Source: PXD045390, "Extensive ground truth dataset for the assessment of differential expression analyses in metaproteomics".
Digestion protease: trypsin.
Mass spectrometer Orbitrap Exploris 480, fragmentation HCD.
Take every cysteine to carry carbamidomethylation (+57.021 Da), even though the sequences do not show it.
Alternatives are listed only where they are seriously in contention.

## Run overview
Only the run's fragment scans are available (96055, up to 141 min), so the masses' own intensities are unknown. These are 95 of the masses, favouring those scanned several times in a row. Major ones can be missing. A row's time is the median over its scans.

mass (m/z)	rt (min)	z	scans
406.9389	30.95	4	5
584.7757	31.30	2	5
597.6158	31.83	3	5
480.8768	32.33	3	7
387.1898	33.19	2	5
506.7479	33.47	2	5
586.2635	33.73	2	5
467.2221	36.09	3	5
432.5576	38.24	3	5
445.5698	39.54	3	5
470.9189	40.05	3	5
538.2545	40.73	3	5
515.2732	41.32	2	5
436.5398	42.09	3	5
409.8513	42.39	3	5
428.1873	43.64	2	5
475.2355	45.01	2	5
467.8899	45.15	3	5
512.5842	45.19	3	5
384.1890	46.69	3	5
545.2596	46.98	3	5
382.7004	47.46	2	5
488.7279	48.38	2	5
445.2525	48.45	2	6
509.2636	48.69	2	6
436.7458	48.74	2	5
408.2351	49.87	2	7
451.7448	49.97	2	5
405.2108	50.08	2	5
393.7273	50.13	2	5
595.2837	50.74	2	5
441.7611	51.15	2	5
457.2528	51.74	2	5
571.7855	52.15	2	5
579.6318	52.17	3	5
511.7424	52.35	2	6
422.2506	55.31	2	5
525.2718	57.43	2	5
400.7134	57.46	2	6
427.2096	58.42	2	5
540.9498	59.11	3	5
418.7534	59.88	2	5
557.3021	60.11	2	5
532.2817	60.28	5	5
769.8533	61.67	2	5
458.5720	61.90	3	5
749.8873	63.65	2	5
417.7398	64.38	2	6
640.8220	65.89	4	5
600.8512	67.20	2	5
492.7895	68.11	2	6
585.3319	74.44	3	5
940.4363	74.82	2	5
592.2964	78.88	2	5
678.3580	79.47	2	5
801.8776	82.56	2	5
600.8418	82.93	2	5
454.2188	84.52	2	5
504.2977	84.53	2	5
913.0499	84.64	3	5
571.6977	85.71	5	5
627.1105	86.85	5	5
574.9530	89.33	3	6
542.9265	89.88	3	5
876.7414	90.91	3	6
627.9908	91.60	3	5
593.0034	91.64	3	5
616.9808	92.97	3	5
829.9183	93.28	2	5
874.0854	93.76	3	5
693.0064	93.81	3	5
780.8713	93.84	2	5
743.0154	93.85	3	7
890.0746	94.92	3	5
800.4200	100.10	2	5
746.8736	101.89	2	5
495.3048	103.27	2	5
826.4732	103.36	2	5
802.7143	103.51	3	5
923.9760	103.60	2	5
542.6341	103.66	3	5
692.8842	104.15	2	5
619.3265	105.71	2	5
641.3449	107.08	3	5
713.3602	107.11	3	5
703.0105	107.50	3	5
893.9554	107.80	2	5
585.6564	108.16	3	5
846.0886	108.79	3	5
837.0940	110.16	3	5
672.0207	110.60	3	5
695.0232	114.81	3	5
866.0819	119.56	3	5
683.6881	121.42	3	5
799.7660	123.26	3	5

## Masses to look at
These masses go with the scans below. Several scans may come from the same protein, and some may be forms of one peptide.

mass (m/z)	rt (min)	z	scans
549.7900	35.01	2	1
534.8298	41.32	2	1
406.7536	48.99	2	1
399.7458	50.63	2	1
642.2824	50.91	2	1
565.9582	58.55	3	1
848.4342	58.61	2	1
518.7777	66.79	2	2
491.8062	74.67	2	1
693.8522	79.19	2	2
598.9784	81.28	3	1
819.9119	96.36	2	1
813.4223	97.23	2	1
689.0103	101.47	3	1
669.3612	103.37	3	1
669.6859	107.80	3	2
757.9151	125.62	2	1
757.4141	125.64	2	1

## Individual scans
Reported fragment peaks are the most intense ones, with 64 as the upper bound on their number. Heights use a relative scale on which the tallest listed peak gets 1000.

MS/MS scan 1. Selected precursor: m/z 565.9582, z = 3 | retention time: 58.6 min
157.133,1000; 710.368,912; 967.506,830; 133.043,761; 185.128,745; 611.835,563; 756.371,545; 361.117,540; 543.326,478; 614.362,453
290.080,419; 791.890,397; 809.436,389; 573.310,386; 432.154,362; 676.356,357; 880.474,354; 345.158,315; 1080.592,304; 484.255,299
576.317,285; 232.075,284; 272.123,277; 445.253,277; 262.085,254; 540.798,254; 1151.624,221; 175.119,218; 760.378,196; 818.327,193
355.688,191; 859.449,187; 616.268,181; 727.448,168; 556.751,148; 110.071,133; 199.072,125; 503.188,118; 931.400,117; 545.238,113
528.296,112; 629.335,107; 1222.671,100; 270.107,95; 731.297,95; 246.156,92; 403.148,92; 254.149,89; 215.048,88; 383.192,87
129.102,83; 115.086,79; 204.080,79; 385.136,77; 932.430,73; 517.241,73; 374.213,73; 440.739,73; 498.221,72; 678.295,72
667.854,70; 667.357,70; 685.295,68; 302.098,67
Interpreted peaks:
- y1, 175.119
- y2, 246.156
- y3, 374.213
- y4, 445.253
- y5, 573.310
- y6, 710.368
- y6++, 355.688
- y7, 809.436
- y8, 880.474
- y8++, 440.739
- y9, 967.506
- y9++, 484.255
- y10, 1080.592
- y10++, 540.798
- y11, 1151.624
- y11++, 576.317
- y12, 1222.671
- y12++, 611.835
- y13++, 676.356
- y14++, 756.371
- y15++, 791.890
- b2, 185.128
- b3, 345.158
- b5, 545.238
- y13-H2O++, 667.357
- a2, 157.133
- a5, 517.241
- internal-AC-CO, 204.080
- internal-AC, 232.075
- internal-CE-CO, 262.085
- internal-EAA, 272.123
- internal-CE, 290.080
- internal-ACE, 361.117
- internal-ACEA, 432.154
- imm(H), 110.071
- imm(C(cam)), 133.043
- y13-H2O++ isotope, 667.854
Best candidate: IACEAALSAVHQAQAR
Match confidence: very high
Protein: Adenylate cyclase (pRL110055, Q1M6Y2, Rhizobium johnstonii)
Likely also present: ADDTLAPVTAR, 2+, precursor 565.30. Ions: b3 302.098, b4 403.148, y5 543.326, y6 614.362, y7 727.448

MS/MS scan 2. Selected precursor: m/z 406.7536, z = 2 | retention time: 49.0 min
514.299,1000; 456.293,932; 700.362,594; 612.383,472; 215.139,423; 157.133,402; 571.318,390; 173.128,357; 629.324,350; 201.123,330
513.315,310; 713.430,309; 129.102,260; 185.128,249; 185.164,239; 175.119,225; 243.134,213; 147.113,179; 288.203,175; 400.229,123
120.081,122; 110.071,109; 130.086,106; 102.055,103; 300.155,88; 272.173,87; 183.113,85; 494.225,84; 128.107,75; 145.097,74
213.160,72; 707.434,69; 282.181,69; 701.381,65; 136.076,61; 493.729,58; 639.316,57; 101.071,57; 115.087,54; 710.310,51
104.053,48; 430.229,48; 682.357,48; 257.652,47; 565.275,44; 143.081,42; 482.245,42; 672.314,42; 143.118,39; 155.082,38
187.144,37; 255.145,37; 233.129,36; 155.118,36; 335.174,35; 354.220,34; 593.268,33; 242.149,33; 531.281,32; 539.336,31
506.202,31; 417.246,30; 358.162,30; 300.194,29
Interpreted peaks:
- y1, 175.119
- y2, 272.173
- y3, 400.229
- y4, 513.315
- y5, 612.383
- y6, 713.430
- b2, 201.123
- b3, 300.194
- y2-NH3, 255.145
- b2-H2O, 183.113
- b3-H2O, 282.181
- a2, 173.128
- imm(Q), 101.071
Best candidate: VTVLQPR
Match confidence: very high
Protein: Adenylate cyclase (pRL110055, Q1M6Y2, Rhizobium johnstonii)

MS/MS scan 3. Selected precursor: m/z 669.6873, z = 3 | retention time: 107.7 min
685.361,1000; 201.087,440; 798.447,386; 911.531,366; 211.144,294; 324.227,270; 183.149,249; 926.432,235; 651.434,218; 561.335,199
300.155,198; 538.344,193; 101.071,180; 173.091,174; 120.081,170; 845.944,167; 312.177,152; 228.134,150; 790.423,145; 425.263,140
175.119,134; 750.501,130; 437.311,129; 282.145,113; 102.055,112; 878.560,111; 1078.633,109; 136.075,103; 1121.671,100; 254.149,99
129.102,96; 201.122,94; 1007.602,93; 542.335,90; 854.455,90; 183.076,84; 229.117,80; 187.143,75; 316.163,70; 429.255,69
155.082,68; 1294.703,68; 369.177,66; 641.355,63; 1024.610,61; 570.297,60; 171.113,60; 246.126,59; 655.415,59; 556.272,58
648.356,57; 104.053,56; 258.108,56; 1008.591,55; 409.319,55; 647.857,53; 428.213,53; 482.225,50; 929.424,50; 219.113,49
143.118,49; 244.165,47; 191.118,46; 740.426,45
Interpreted peaks:
- y1, 175.119
- y2, 312.177
- y3, 425.263
- y4, 538.344
- y5, 651.434
- y6, 750.501
- y7, 878.560
- y8, 1007.602
- y9, 1078.633
- y11, 1294.703
- y11++, 647.857
- y14++, 790.423
- y15++, 854.455
- b2, 201.087
- b3, 300.155
- b4, 428.213
- b9, 929.424
- y15-NH3++, 845.944
- b2-H2O, 183.076
- b3-H2O, 282.145
- a1, 102.055
- a2, 173.091
- imm(Q), 101.071
- y11++ isotope, 648.356
Best candidate: EAVQN[Deamidated]GLSEAEQVILLHR
Match confidence: high
Protein: Adenylate cyclase (pRL110055, Q1M6Y2, Rhizobium johnstonii)

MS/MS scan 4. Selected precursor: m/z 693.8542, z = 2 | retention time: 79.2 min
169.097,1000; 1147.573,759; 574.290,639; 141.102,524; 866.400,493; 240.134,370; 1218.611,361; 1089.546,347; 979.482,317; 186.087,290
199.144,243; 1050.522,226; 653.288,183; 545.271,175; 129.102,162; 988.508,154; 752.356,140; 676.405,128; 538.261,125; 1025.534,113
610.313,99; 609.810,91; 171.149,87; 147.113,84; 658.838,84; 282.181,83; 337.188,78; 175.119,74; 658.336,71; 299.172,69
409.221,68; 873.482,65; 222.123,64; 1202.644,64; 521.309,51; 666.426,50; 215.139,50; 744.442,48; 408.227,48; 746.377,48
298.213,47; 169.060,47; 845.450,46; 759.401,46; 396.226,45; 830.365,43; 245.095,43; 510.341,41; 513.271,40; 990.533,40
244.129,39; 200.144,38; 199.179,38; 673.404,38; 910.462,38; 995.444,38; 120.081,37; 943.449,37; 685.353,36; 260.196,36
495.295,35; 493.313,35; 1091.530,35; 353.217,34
Interpreted peaks:
- y1, 175.119
- y3, 409.221
- y4, 538.261
- y5, 653.288
- y6, 752.356
- y7, 866.400
- y8, 979.482
- y9, 1050.522
- y10, 1147.573
- y10++, 574.290
- y11, 1218.611
- y11++, 609.810
- y12++, 658.336
- b2, 169.097
- b3, 240.134
- b4, 337.188
- b5, 408.227
- b6, 521.309
- b3-H2O, 222.123
- a2, 141.102
- a6, 493.313
- internal-PAI, 282.181
- internal-APAI, 353.217
- internal-PAIN, 396.226
- internal-PAINV, 495.295
- imm(F), 120.081
- y11++ isotope, 610.313
- y12++ isotope, 658.838
Best candidate: APAPAINVDESFR
Match confidence: very high
Protein: Adenylate cyclase (pRL110055, Q1M6Y2, Rhizobium johnstonii)
Likely also present: ANLTDEAYHLIK, 2+, precursor 694.36. Ions: y1 147.113, b2 186.087, y2 260.196, b3 299.172, y4 510.341, y5 673.404, y6 744.442, y7 873.482, y8 988.508, y10 1202.644

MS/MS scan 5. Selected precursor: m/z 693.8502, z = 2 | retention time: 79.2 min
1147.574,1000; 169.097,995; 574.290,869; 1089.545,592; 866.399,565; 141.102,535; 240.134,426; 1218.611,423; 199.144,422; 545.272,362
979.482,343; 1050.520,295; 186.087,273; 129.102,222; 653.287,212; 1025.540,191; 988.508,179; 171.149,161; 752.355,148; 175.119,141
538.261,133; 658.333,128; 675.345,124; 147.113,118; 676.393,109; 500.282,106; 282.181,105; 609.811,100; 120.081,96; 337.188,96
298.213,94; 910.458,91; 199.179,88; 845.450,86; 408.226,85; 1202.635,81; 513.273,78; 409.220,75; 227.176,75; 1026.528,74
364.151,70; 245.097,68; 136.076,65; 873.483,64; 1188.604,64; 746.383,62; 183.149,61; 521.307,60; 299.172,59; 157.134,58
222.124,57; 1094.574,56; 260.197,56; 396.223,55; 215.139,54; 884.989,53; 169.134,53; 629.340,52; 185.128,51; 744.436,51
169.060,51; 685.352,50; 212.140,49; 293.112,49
Same precursor as scan 4 and at about the same time. The peaks in common include that scan's y7, y8, y9, y10, y10++, y11, y11++ and y12++.
Interpreted peaks:
- y1, 175.119
- y3, 409.220
- y4, 538.261
- y5, 653.287
- y6, 752.355
- y7, 866.399
- y8, 979.482
- y9, 1050.520
- y10, 1147.574
- y10++, 574.290
- y11, 1218.611
- y11++, 609.811
- y12++, 658.333
- b2, 169.097
- b3, 240.134
- b4, 337.188
- b5, 408.226
- b6, 521.307
- b3-H2O, 222.124
- a2, 141.102
- a3, 212.140
- internal-AI-CO, 157.134
- internal-AI, 185.128
- internal-PAI, 282.181
- internal-ESF, 364.151
- internal-PAIN, 396.223
- imm(F), 120.081
Best candidate: APAPAINVDESFR
Match confidence: very high
Protein: Adenylate cyclase (pRL110055, Q1M6Y2, Rhizobium johnstonii)
Likely also present: ANLTDEAYHLIK, 2+, precursor 694.36. Ions: y1 147.113, b2 186.087, y2 260.197, b3 299.172, y6 744.436, y7 873.483, y8 988.508, y10 1202.635

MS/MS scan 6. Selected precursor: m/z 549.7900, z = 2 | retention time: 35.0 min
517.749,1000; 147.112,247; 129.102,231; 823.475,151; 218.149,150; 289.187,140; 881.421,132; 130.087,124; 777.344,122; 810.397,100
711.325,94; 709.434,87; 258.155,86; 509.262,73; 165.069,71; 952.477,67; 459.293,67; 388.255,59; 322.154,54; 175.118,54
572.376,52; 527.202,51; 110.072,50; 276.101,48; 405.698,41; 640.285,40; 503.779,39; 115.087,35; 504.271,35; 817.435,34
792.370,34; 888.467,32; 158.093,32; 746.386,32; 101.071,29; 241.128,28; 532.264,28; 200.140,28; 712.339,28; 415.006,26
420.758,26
Interpreted peaks:
- y1, 147.112
- y2, 218.149
- y3, 289.187
- y4, 388.255
- y5, 459.293
- y6, 572.376
- y7, 709.434
- y8, 823.475
- b2, 276.101
- b4, 527.202
- b5, 640.285
- b6, 711.325
- b7, 810.397
- b7++, 405.698
- b8, 881.421
- b9, 952.477
- y1-H2O, 129.102
- y1-NH3, 130.087
- y2-H2O, 200.140
- b7-H2O, 792.370
- b8-CH4SO, 817.435
- b9-CH4SO, 888.467
- imm(Q), 101.071
- imm(H), 110.072
Best candidate: M[Oxidation]QNHLAVAAK
Match confidence: very high
Protein: Adenylate cyclase (pRL110055, Q1M6Y2, Rhizobium johnstonii)

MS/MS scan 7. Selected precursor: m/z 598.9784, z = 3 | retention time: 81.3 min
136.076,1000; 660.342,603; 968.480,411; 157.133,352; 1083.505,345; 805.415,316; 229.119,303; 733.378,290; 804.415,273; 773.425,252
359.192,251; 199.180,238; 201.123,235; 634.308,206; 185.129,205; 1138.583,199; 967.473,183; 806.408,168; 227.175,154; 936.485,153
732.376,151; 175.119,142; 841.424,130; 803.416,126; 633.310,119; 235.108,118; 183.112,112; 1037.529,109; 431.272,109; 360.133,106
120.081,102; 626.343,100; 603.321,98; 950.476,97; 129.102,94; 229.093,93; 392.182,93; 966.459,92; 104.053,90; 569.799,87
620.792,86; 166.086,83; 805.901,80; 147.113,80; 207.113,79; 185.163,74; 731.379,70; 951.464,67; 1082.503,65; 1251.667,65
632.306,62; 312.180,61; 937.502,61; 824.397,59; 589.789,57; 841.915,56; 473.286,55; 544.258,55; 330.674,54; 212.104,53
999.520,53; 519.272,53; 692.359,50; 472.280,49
Interpreted peaks:
- y1, 175.119
- y4, 431.272
- y6, 603.321
- y7, 660.342
- y7++, 330.674
- y8, 773.425
- y9, 936.485
- y10, 1037.529
- y10++, 519.272
- y11, 1138.583
- y11++, 569.799
- y12, 1251.667
- y12++, 626.343
- y15++, 805.901
- y16++, 841.424
- b2, 185.129
- b5, 544.258
- a2, 157.133
- internal-NN, 229.093
- internal-NNM, 360.133
- imm(M), 104.053
- imm(Y), 136.076
Best candidate: LANNMLTTYLGGDAGKR
Match confidence: very high
Protein: Adenylate cyclase (pRL110055, Q1M6Y2, Rhizobium johnstonii)

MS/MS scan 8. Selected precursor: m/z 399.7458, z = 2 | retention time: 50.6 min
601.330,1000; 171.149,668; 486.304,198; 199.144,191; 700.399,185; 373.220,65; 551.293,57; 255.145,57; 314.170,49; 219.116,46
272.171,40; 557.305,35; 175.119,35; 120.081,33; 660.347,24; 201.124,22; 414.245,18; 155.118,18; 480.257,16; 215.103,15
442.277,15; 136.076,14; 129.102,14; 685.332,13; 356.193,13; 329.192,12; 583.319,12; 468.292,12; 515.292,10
Interpreted peaks: no ion series assigned
Best candidate: unassigned

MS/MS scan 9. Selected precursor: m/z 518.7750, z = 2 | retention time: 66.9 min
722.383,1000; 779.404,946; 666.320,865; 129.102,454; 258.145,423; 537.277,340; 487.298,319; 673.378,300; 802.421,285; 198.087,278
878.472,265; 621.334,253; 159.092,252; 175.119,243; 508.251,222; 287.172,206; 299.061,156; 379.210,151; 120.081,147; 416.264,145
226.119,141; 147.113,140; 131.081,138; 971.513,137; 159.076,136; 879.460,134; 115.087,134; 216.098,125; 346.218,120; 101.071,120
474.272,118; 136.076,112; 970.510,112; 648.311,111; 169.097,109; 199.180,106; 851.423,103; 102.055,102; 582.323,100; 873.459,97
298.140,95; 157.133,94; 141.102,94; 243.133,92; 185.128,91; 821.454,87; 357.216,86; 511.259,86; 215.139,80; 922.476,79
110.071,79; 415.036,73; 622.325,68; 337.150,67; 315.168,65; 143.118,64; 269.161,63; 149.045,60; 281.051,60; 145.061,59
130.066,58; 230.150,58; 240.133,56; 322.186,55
Interpreted peaks:
- y1, 175.119
- y2, 322.186
- y3, 379.210
- y4, 508.251
- y5, 621.334
- y6, 722.383
- y7, 821.454
- y8, 878.472
- b2, 159.076
- b3, 216.098
- b4, 315.168
- b3-H2O, 198.087
- a2, 131.081
- a4, 287.172
- internal-GVT-H2O, 240.133
- internal-GVT, 258.145
- imm(E), 102.055
- imm(F), 120.081
Best candidate: ASGVTIEGFR
Match confidence: very high
Protein: Adenylate cyclase (pRL110055, Q1M6Y2, Rhizobium johnstonii)
Likely also present: VKEPQPAEWAQLR, 3+, precursor 517.95. Ions: y3 416.264, y4 487.298, b5 582.323, y5 673.378, y6 802.421, y7 873.459, b8 879.460, y8 970.510

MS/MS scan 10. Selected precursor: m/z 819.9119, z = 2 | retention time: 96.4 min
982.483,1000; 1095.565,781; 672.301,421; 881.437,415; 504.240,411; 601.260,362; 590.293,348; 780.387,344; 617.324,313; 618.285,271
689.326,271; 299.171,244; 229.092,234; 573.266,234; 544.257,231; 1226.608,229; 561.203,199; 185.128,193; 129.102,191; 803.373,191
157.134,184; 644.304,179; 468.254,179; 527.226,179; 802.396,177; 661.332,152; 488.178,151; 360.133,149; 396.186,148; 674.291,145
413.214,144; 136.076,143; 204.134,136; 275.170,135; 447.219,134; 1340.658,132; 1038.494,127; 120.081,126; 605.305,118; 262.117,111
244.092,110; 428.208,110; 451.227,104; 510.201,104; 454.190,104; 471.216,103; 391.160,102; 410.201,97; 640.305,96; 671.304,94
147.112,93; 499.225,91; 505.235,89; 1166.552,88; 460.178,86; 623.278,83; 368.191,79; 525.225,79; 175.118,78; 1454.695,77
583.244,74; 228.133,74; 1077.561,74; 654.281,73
Compared with scan 7, the neutral mass is about 156.10 Da lighter. Shared peaks include that scan's b2 and b5. Shifted by that mass: scan 7's y4 to 275.170 (y3 here), y6 to 447.219 (y5 here), y7 to 504.240 (y6 here), y8 to 617.324 (y7 here), y9 to 780.387 (y8 here).
Interpreted peaks:
- y1, 147.112
- y2, 204.134
- y3, 275.170
- y5, 447.219
- y6, 504.240
- y7, 617.324
- y8, 780.387
- y9, 881.437
- y10, 982.483
- y11, 1095.565
- y12, 1226.608
- y13, 1340.658
- y14, 1454.695
- b2, 185.128
- b3, 299.171
- b4, 413.214
- b5, 544.257
- y1-H2O, 129.102
- y11-H2O, 1077.561
- b4-NH3, 396.186
- b5-NH3, 527.226
- a2, 157.134
- internal-LGG, 228.133
- internal-NN, 229.092
- internal-GDA, 244.092
- internal-NNM, 360.133
- imm(Y), 136.076
Best candidate: LANNMLTTYLGGDAGK
Match confidence: very high
Protein: Adenylate cyclase (pRL110055, Q1M6Y2, Rhizobium johnstonii)

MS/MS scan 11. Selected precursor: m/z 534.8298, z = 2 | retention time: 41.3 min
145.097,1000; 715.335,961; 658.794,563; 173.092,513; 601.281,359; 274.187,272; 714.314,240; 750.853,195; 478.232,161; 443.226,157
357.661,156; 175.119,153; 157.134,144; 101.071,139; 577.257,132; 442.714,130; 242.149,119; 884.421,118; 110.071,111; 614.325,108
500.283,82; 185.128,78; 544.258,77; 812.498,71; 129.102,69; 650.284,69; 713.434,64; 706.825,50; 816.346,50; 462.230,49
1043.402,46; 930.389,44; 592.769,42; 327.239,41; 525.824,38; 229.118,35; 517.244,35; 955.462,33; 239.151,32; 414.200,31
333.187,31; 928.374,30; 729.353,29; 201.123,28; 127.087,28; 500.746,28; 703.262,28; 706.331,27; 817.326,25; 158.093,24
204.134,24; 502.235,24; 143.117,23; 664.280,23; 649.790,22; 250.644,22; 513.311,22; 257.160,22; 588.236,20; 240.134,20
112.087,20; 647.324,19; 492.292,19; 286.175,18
Relative to scan 2, this peptide measures about 256.15 Da heavier. Shared peaks include that scan's y1, y4 and y6.
Interpreted peaks:
- y1, 175.119
- y4, 513.311
- y6, 713.434
- y7, 812.498
- b2, 257.160
- y1-NH3, 158.093
- b2-H2O, 239.151
- b2-NH3, 240.134
- a1, 101.071
- parent-H2O++, 525.824
- imm(R-NH3), 112.087
Best candidate: QKVTVLQPR
Match confidence: high
Protein: Adenylate cyclase (pRL110055, Q1M6Y2, Rhizobium johnstonii)
Likely also present: TALDNSDRDNPEVR, 3+, precursor 534.59. Ions: b2 173.092, y2 274.187, b3 286.175, y4 500.283, y5 614.325, y6 729.353

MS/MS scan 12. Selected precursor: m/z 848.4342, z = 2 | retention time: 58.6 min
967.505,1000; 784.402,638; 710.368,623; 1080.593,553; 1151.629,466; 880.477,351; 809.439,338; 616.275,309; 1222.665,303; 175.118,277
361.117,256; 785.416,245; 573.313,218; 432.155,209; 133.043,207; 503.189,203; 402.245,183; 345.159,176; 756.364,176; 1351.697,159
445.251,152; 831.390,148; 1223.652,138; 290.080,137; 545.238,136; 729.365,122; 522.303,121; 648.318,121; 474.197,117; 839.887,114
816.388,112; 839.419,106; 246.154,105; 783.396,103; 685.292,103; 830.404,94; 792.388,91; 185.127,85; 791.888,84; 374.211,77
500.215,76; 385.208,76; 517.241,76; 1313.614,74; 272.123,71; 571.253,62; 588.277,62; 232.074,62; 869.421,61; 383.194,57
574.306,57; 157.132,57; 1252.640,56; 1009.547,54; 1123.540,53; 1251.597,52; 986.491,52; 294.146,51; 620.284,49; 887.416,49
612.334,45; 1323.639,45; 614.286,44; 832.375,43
Same neutral mass as scan 1, in a different charge state and at about the same time. The peaks in common include scan 1's y7, y8, y9, y10, y11, y12, y14++ and y15++.
Interpreted peaks:
- y1, 175.118
- y2, 246.154
- y3, 374.211
- y4, 445.251
- y5, 573.313
- y6, 710.368
- y7, 809.439
- y8, 880.477
- y9, 967.505
- y10, 1080.593
- y11, 1151.629
- y12, 1222.665
- y13, 1351.697
- y14++, 756.364
- y15++, 791.888
- b2, 185.127
- b3, 345.159
- b4, 474.197
- b5, 545.238
- b6, 616.275
- b7, 729.365
- b8, 816.388
- b9, 887.416
- b10, 986.491
- b11, 1123.540
- b12, 1251.597
- b9-H2O, 869.421
- a2, 157.132
- a5, 517.241
- a6, 588.277
- parent-H2O++, 839.419
- internal-AC, 232.074
- internal-EAA, 272.123
- internal-CE, 290.080
- internal-ACE, 361.117
- internal-EAAL, 385.208
- internal-ACEA, 432.155
- imm(C(cam)), 133.043
- y15++ isotope, 792.388
Best candidate: IACEAALSAVHQAQAR
Match confidence: very high
Protein: Adenylate cyclase (pRL110055, Q1M6Y2, Rhizobium johnstonii)

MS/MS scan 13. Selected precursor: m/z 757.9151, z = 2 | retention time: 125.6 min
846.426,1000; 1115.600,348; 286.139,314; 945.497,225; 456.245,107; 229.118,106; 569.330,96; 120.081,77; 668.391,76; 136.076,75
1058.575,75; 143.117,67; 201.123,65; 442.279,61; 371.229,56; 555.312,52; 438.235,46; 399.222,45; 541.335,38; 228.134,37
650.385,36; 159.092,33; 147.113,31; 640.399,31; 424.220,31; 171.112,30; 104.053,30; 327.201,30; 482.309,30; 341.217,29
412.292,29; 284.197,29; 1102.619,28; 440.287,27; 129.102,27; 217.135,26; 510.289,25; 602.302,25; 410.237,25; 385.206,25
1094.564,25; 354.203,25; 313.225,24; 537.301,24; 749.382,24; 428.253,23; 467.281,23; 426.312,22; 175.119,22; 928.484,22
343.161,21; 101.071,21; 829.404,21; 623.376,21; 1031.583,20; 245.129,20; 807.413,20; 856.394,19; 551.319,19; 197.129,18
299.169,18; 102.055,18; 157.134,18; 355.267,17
Interpreted peaks:
- y1, 175.119
- y4, 442.279
- y5, 602.302
- y6, 749.382
- y7, 846.426
- y8, 945.497
- y9, 1058.575
- y10, 1115.600
- b2, 229.118
- b3, 286.139
- b4, 399.222
- b5, 456.245
- b6, 569.330
- b7, 668.391
- y7-NH3, 829.404
- y8-NH3, 928.484
- b5-H2O, 438.235
- b6-H2O, 551.319
- b7-H2O, 650.385
- a2, 201.123
- a4, 371.229
- a6, 541.335
- a7, 640.399
- internal-LG-CO, 143.117
- internal-LG, 171.112
- internal-VP, 197.129
- internal-PF-CO, 217.135
- internal-GIG, 228.134
- internal-PF, 245.129
- internal-LGI, 284.197
- internal-LGIG, 341.217
- imm(F), 120.081
Best candidate: DLGIGLVPFCPLGR with an M+1 precursor
Match confidence: very high
Protein: Aldo/keto reductase (RL0303, Q1MMK9, Rhizobium johnstonii)

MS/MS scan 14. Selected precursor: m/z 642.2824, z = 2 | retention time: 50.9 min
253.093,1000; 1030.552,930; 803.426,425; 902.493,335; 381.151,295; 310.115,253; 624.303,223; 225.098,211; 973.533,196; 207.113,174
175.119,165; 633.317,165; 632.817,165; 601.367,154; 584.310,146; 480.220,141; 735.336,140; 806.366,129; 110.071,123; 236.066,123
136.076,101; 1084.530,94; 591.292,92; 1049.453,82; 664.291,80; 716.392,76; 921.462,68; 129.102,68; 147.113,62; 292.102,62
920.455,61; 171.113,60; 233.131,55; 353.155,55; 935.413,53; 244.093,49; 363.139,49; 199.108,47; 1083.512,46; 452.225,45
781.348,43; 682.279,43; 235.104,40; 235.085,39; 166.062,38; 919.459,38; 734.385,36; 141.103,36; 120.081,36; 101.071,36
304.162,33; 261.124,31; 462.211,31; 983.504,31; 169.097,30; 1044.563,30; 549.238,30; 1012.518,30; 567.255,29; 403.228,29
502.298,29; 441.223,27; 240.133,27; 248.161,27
Interpreted peaks: no ion series assigned
Best candidate: no peptide assigned

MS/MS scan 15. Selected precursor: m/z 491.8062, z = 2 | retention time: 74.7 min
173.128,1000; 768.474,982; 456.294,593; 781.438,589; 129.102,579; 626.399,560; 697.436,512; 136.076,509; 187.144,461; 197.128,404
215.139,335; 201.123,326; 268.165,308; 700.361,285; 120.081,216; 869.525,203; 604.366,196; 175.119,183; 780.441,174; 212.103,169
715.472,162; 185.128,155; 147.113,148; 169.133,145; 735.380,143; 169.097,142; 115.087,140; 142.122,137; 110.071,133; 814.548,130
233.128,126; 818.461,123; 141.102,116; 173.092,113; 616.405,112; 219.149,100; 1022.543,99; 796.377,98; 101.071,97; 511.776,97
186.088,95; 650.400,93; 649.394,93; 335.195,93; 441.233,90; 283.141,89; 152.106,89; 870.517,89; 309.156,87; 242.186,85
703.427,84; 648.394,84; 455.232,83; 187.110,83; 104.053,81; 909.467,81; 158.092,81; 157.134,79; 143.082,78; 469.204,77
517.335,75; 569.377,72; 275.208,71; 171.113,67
Interpreted peaks:
- y1, 175.119
- y4, 456.294
- y5, 569.377
- y6, 626.399
- y7, 697.436
- y8, 768.474
- y9, 869.525
- b2, 215.139
- y1-NH3, 158.092
- b2-H2O, 197.128
- b3-H2O, 268.165
- a2, 187.144
Best candidate: LTAAGLPLAR
Match confidence: very high
Protein: Adenylate cyclase (pRL110055, Q1M6Y2, Rhizobium johnstonii)
Likely also present: LKAGECHLIPYPNAADVSELKK, 5+, precursor 491.46. Ions: y1 147.113, b2 242.186, y2 275.208, y4 517.335, y5 604.366, b7 796.377, y7 818.461, b8 909.467, b9 1022.543

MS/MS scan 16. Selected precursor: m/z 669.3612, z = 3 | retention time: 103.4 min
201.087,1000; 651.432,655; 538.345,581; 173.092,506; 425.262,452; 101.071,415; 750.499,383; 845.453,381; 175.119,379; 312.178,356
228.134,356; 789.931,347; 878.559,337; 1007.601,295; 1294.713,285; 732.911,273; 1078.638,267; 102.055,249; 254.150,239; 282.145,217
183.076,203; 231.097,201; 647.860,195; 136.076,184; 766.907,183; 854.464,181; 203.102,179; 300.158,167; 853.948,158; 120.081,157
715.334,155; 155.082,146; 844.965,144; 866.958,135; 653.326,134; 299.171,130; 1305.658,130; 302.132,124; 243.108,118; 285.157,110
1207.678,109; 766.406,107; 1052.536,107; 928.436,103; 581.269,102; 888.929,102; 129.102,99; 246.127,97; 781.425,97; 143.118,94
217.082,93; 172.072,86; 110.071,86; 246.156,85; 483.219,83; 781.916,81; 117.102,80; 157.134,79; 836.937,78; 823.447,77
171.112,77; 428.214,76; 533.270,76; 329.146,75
Compared with scan 3, the neutral mass is about 0.98 Da lighter. Recurring here: scan 3's y4, y5, y6, y7, y8, y9, y11 and y11++. Shifted by that mass, divided by the ion's charge: that scan's b9 to 928.436, y14++ to 789.931.
Interpreted peaks:
- y1, 175.119
- y2, 312.178
- y3, 425.262
- y4, 538.345
- y5, 651.432
- y6, 750.499
- y7, 878.559
- y8, 1007.601
- y9, 1078.638
- y10, 1207.678
- y11, 1294.713
- y11++, 647.860
- y13++, 732.911
- y14++, 789.931
- b2, 201.087
- b3, 300.158
- b4, 428.214
- b9, 928.436
- y14-NH3++, 781.425
- y15-H2O++, 844.965
- y15-NH3++, 845.453
- b2-H2O, 183.076
- b3-H2O, 282.145
- b6-H2O, 581.269
- a1, 102.055
- a2, 173.092
- internal-AV-CO, 143.118
- internal-AV, 171.112
- internal-NG, 172.072
- internal-SE, 217.082
- internal-VQ, 228.134
- internal-QN, 243.108
- internal-NGL, 285.157
- internal-AVQ, 299.171
- internal-AEQ, 329.146
- imm(Q), 101.071
- imm(H), 110.071
Best candidate: EAVQNGLSEAEQVILLHR
Match confidence: very high
Protein: Adenylate cyclase (pRL110055, Q1M6Y2, Rhizobium johnstonii)

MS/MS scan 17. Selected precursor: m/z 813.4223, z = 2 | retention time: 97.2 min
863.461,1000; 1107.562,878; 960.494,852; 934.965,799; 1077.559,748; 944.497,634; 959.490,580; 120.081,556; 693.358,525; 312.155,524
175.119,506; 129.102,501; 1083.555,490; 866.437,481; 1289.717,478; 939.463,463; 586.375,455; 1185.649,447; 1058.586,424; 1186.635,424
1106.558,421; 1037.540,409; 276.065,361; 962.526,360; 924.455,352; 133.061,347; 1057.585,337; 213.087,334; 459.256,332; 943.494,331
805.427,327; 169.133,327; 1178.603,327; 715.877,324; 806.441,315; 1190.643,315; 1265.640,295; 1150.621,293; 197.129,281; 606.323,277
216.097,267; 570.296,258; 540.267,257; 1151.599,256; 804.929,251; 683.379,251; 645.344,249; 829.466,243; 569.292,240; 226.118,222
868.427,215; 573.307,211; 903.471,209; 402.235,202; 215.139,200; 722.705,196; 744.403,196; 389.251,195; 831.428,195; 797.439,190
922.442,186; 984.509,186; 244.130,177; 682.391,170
Interpreted peaks:
- y1, 175.119
- y6, 744.403
- y9, 959.490
- y10, 1106.558
- b2, 215.139
- b2-H2O, 197.129
- imm(F), 120.081
Best candidate: LTFSAFGSAVNEVQR
Match confidence: high
Protein: Adenylate cyclase (pRL110055, Q1M6Y2, Rhizobium johnstonii)
Likely also present: ANKGNTGPQAPDVIDVGLSFGPSAK, 3+, precursor 814.09. Ions: y4 402.235, y5 459.256, y6 606.323, y7 693.358, y8 806.441, y9 863.461, b9 868.427, b10 939.463, y10 962.526, y11 1077.559, y12 1190.643, y13 1289.717

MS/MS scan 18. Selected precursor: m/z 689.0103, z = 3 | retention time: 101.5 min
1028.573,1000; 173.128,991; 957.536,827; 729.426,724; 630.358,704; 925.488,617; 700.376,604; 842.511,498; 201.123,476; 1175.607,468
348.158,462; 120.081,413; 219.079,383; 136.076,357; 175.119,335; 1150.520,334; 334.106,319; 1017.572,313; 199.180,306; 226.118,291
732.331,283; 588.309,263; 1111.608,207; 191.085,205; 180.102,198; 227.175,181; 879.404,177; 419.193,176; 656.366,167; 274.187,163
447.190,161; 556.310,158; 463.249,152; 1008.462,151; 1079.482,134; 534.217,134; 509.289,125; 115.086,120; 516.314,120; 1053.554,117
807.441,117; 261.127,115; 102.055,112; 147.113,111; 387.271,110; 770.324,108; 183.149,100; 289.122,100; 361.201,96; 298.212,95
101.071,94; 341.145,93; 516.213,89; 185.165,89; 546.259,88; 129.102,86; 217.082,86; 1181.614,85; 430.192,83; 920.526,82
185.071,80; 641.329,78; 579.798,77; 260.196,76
Interpreted peaks:
- y1, 175.119
- y2, 361.201
- y5, 700.376
- y7, 925.488
- y7++, 463.249
- y9, 1053.554
- y11, 1181.614
- b2, 217.082
- b4, 430.192
- b7, 770.324
- imm(Q), 101.071
- imm(E), 102.055
Best candidate: TDVNPDQIGAGAPQPLEWR with an M+1 precursor
Match confidence: high
Protein: MnmC-like methyltransferase domain-containing protein (RL3590, Q1MD98, Rhizobium johnstonii)
Likely also present: SIM[Oxidation]ADLVNEIVR, 2+, precursor 688.37. Ions: b2 201.123, y2 274.187, b3 348.158, y3 387.271, b4 419.193, y4 516.314, y5 630.358, y6 729.426, y7 842.511, y8 957.536, y9 1028.573, y10 1175.607

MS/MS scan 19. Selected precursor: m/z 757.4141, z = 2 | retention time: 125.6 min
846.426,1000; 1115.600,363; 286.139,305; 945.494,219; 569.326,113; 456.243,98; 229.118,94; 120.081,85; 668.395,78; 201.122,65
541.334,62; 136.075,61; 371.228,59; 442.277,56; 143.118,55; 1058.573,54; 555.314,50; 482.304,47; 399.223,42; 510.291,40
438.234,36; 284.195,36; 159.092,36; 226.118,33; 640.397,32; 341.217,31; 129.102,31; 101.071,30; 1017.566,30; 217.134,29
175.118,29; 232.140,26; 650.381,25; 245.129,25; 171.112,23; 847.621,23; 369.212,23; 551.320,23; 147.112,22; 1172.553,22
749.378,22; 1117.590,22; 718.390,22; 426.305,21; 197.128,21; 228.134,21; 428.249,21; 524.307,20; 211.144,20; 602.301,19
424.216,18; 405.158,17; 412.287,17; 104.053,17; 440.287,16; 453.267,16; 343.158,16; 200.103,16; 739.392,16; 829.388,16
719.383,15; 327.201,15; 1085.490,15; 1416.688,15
Interpreted peaks:
- y1, 175.118
- y2, 232.140
- y4, 442.277
- y5, 602.301
- y6, 749.378
- y7, 846.426
- y8, 945.494
- y9, 1058.573
- y10, 1115.600
- b2, 229.118
- b3, 286.139
- b4, 399.223
- b5, 456.243
- b6, 569.326
- b7, 668.395
- b5-H2O, 438.234
- b6-H2O, 551.320
- b7-H2O, 650.381
- a2, 201.122
- a4, 371.228
- a5, 428.249
- a6, 541.334
- a7, 640.397
- internal-LG-CO, 143.118
- internal-LG, 171.112
- internal-VP, 197.128
- internal-PL, 211.144
- internal-PF-CO, 217.134
- internal-GIG, 228.134
- internal-PF, 245.129
- internal-LGI, 284.195
- internal-LGIG, 341.217
- internal-PFC, 405.158
- imm(F), 120.081
Best candidate: DLGIGLVPFCPLGR
Match confidence: very high
Protein: Aldo/keto reductase (RL0303, Q1MMK9, Rhizobium johnstonii)

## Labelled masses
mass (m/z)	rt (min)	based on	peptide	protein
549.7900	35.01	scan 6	M[Oxidation]QNHLAVAAK	Adenylate cyclase (Q1M6Y2)
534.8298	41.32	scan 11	QKVTVLQPR	Adenylate cyclase (Q1M6Y2)
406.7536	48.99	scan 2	VTVLQPR	Adenylate cyclase (Q1M6Y2)
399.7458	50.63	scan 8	unknown	-
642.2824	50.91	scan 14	unknown	-
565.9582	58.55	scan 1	IACEAALSAVHQAQAR	Adenylate cyclase (Q1M6Y2)
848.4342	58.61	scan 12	IACEAALSAVHQAQAR	Adenylate cyclase (Q1M6Y2)
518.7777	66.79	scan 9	ASGVTIEGFR	Adenylate cyclase (Q1M6Y2)
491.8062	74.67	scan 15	LTAAGLPLAR	Adenylate cyclase (Q1M6Y2)
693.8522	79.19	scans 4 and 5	APAPAINVDESFR	Adenylate cyclase (Q1M6Y2)
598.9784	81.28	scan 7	LANNMLTTYLGGDAGKR	Adenylate cyclase (Q1M6Y2)
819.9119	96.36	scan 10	LANNMLTTYLGGDAGK	Adenylate cyclase (Q1M6Y2)
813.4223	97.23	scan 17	LTFSAFGSAVNEVQR	Adenylate cyclase (Q1M6Y2)
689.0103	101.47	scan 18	TDVNPDQIGAGAPQPLEWR with an M+1 precursor	MnmC-like methyltransferase domain-containing protein (Q1MD98)
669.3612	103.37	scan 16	EAVQNGLSEAEQVILLHR	Adenylate cyclase (Q1M6Y2)
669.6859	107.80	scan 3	EAVQN[Deamidated]GLSEAEQVILLHR	Adenylate cyclase (Q1M6Y2)
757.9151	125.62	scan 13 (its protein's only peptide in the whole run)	DLGIGLVPFCPLGR with an M+1 precursor	Aldo/keto reductase (Q1MMK9) (rests on one peptide)
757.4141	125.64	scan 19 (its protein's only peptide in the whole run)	DLGIGLVPFCPLGR	Aldo/keto reductase (Q1MMK9) (rests on one peptide)

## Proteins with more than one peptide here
- Scans 1, 2, 3, 4, 5, 6, 7, 9, 10, 11, 12, 15, 16 and 17: 11 peptides of Adenylate cyclase (pRL110055, Q1M6Y2, Rhizobium johnstonii). These scans cover residues 53-62, 84-93, 183-192, 199-215, 298-313, 351-365 and 404-443 of its 459 residues.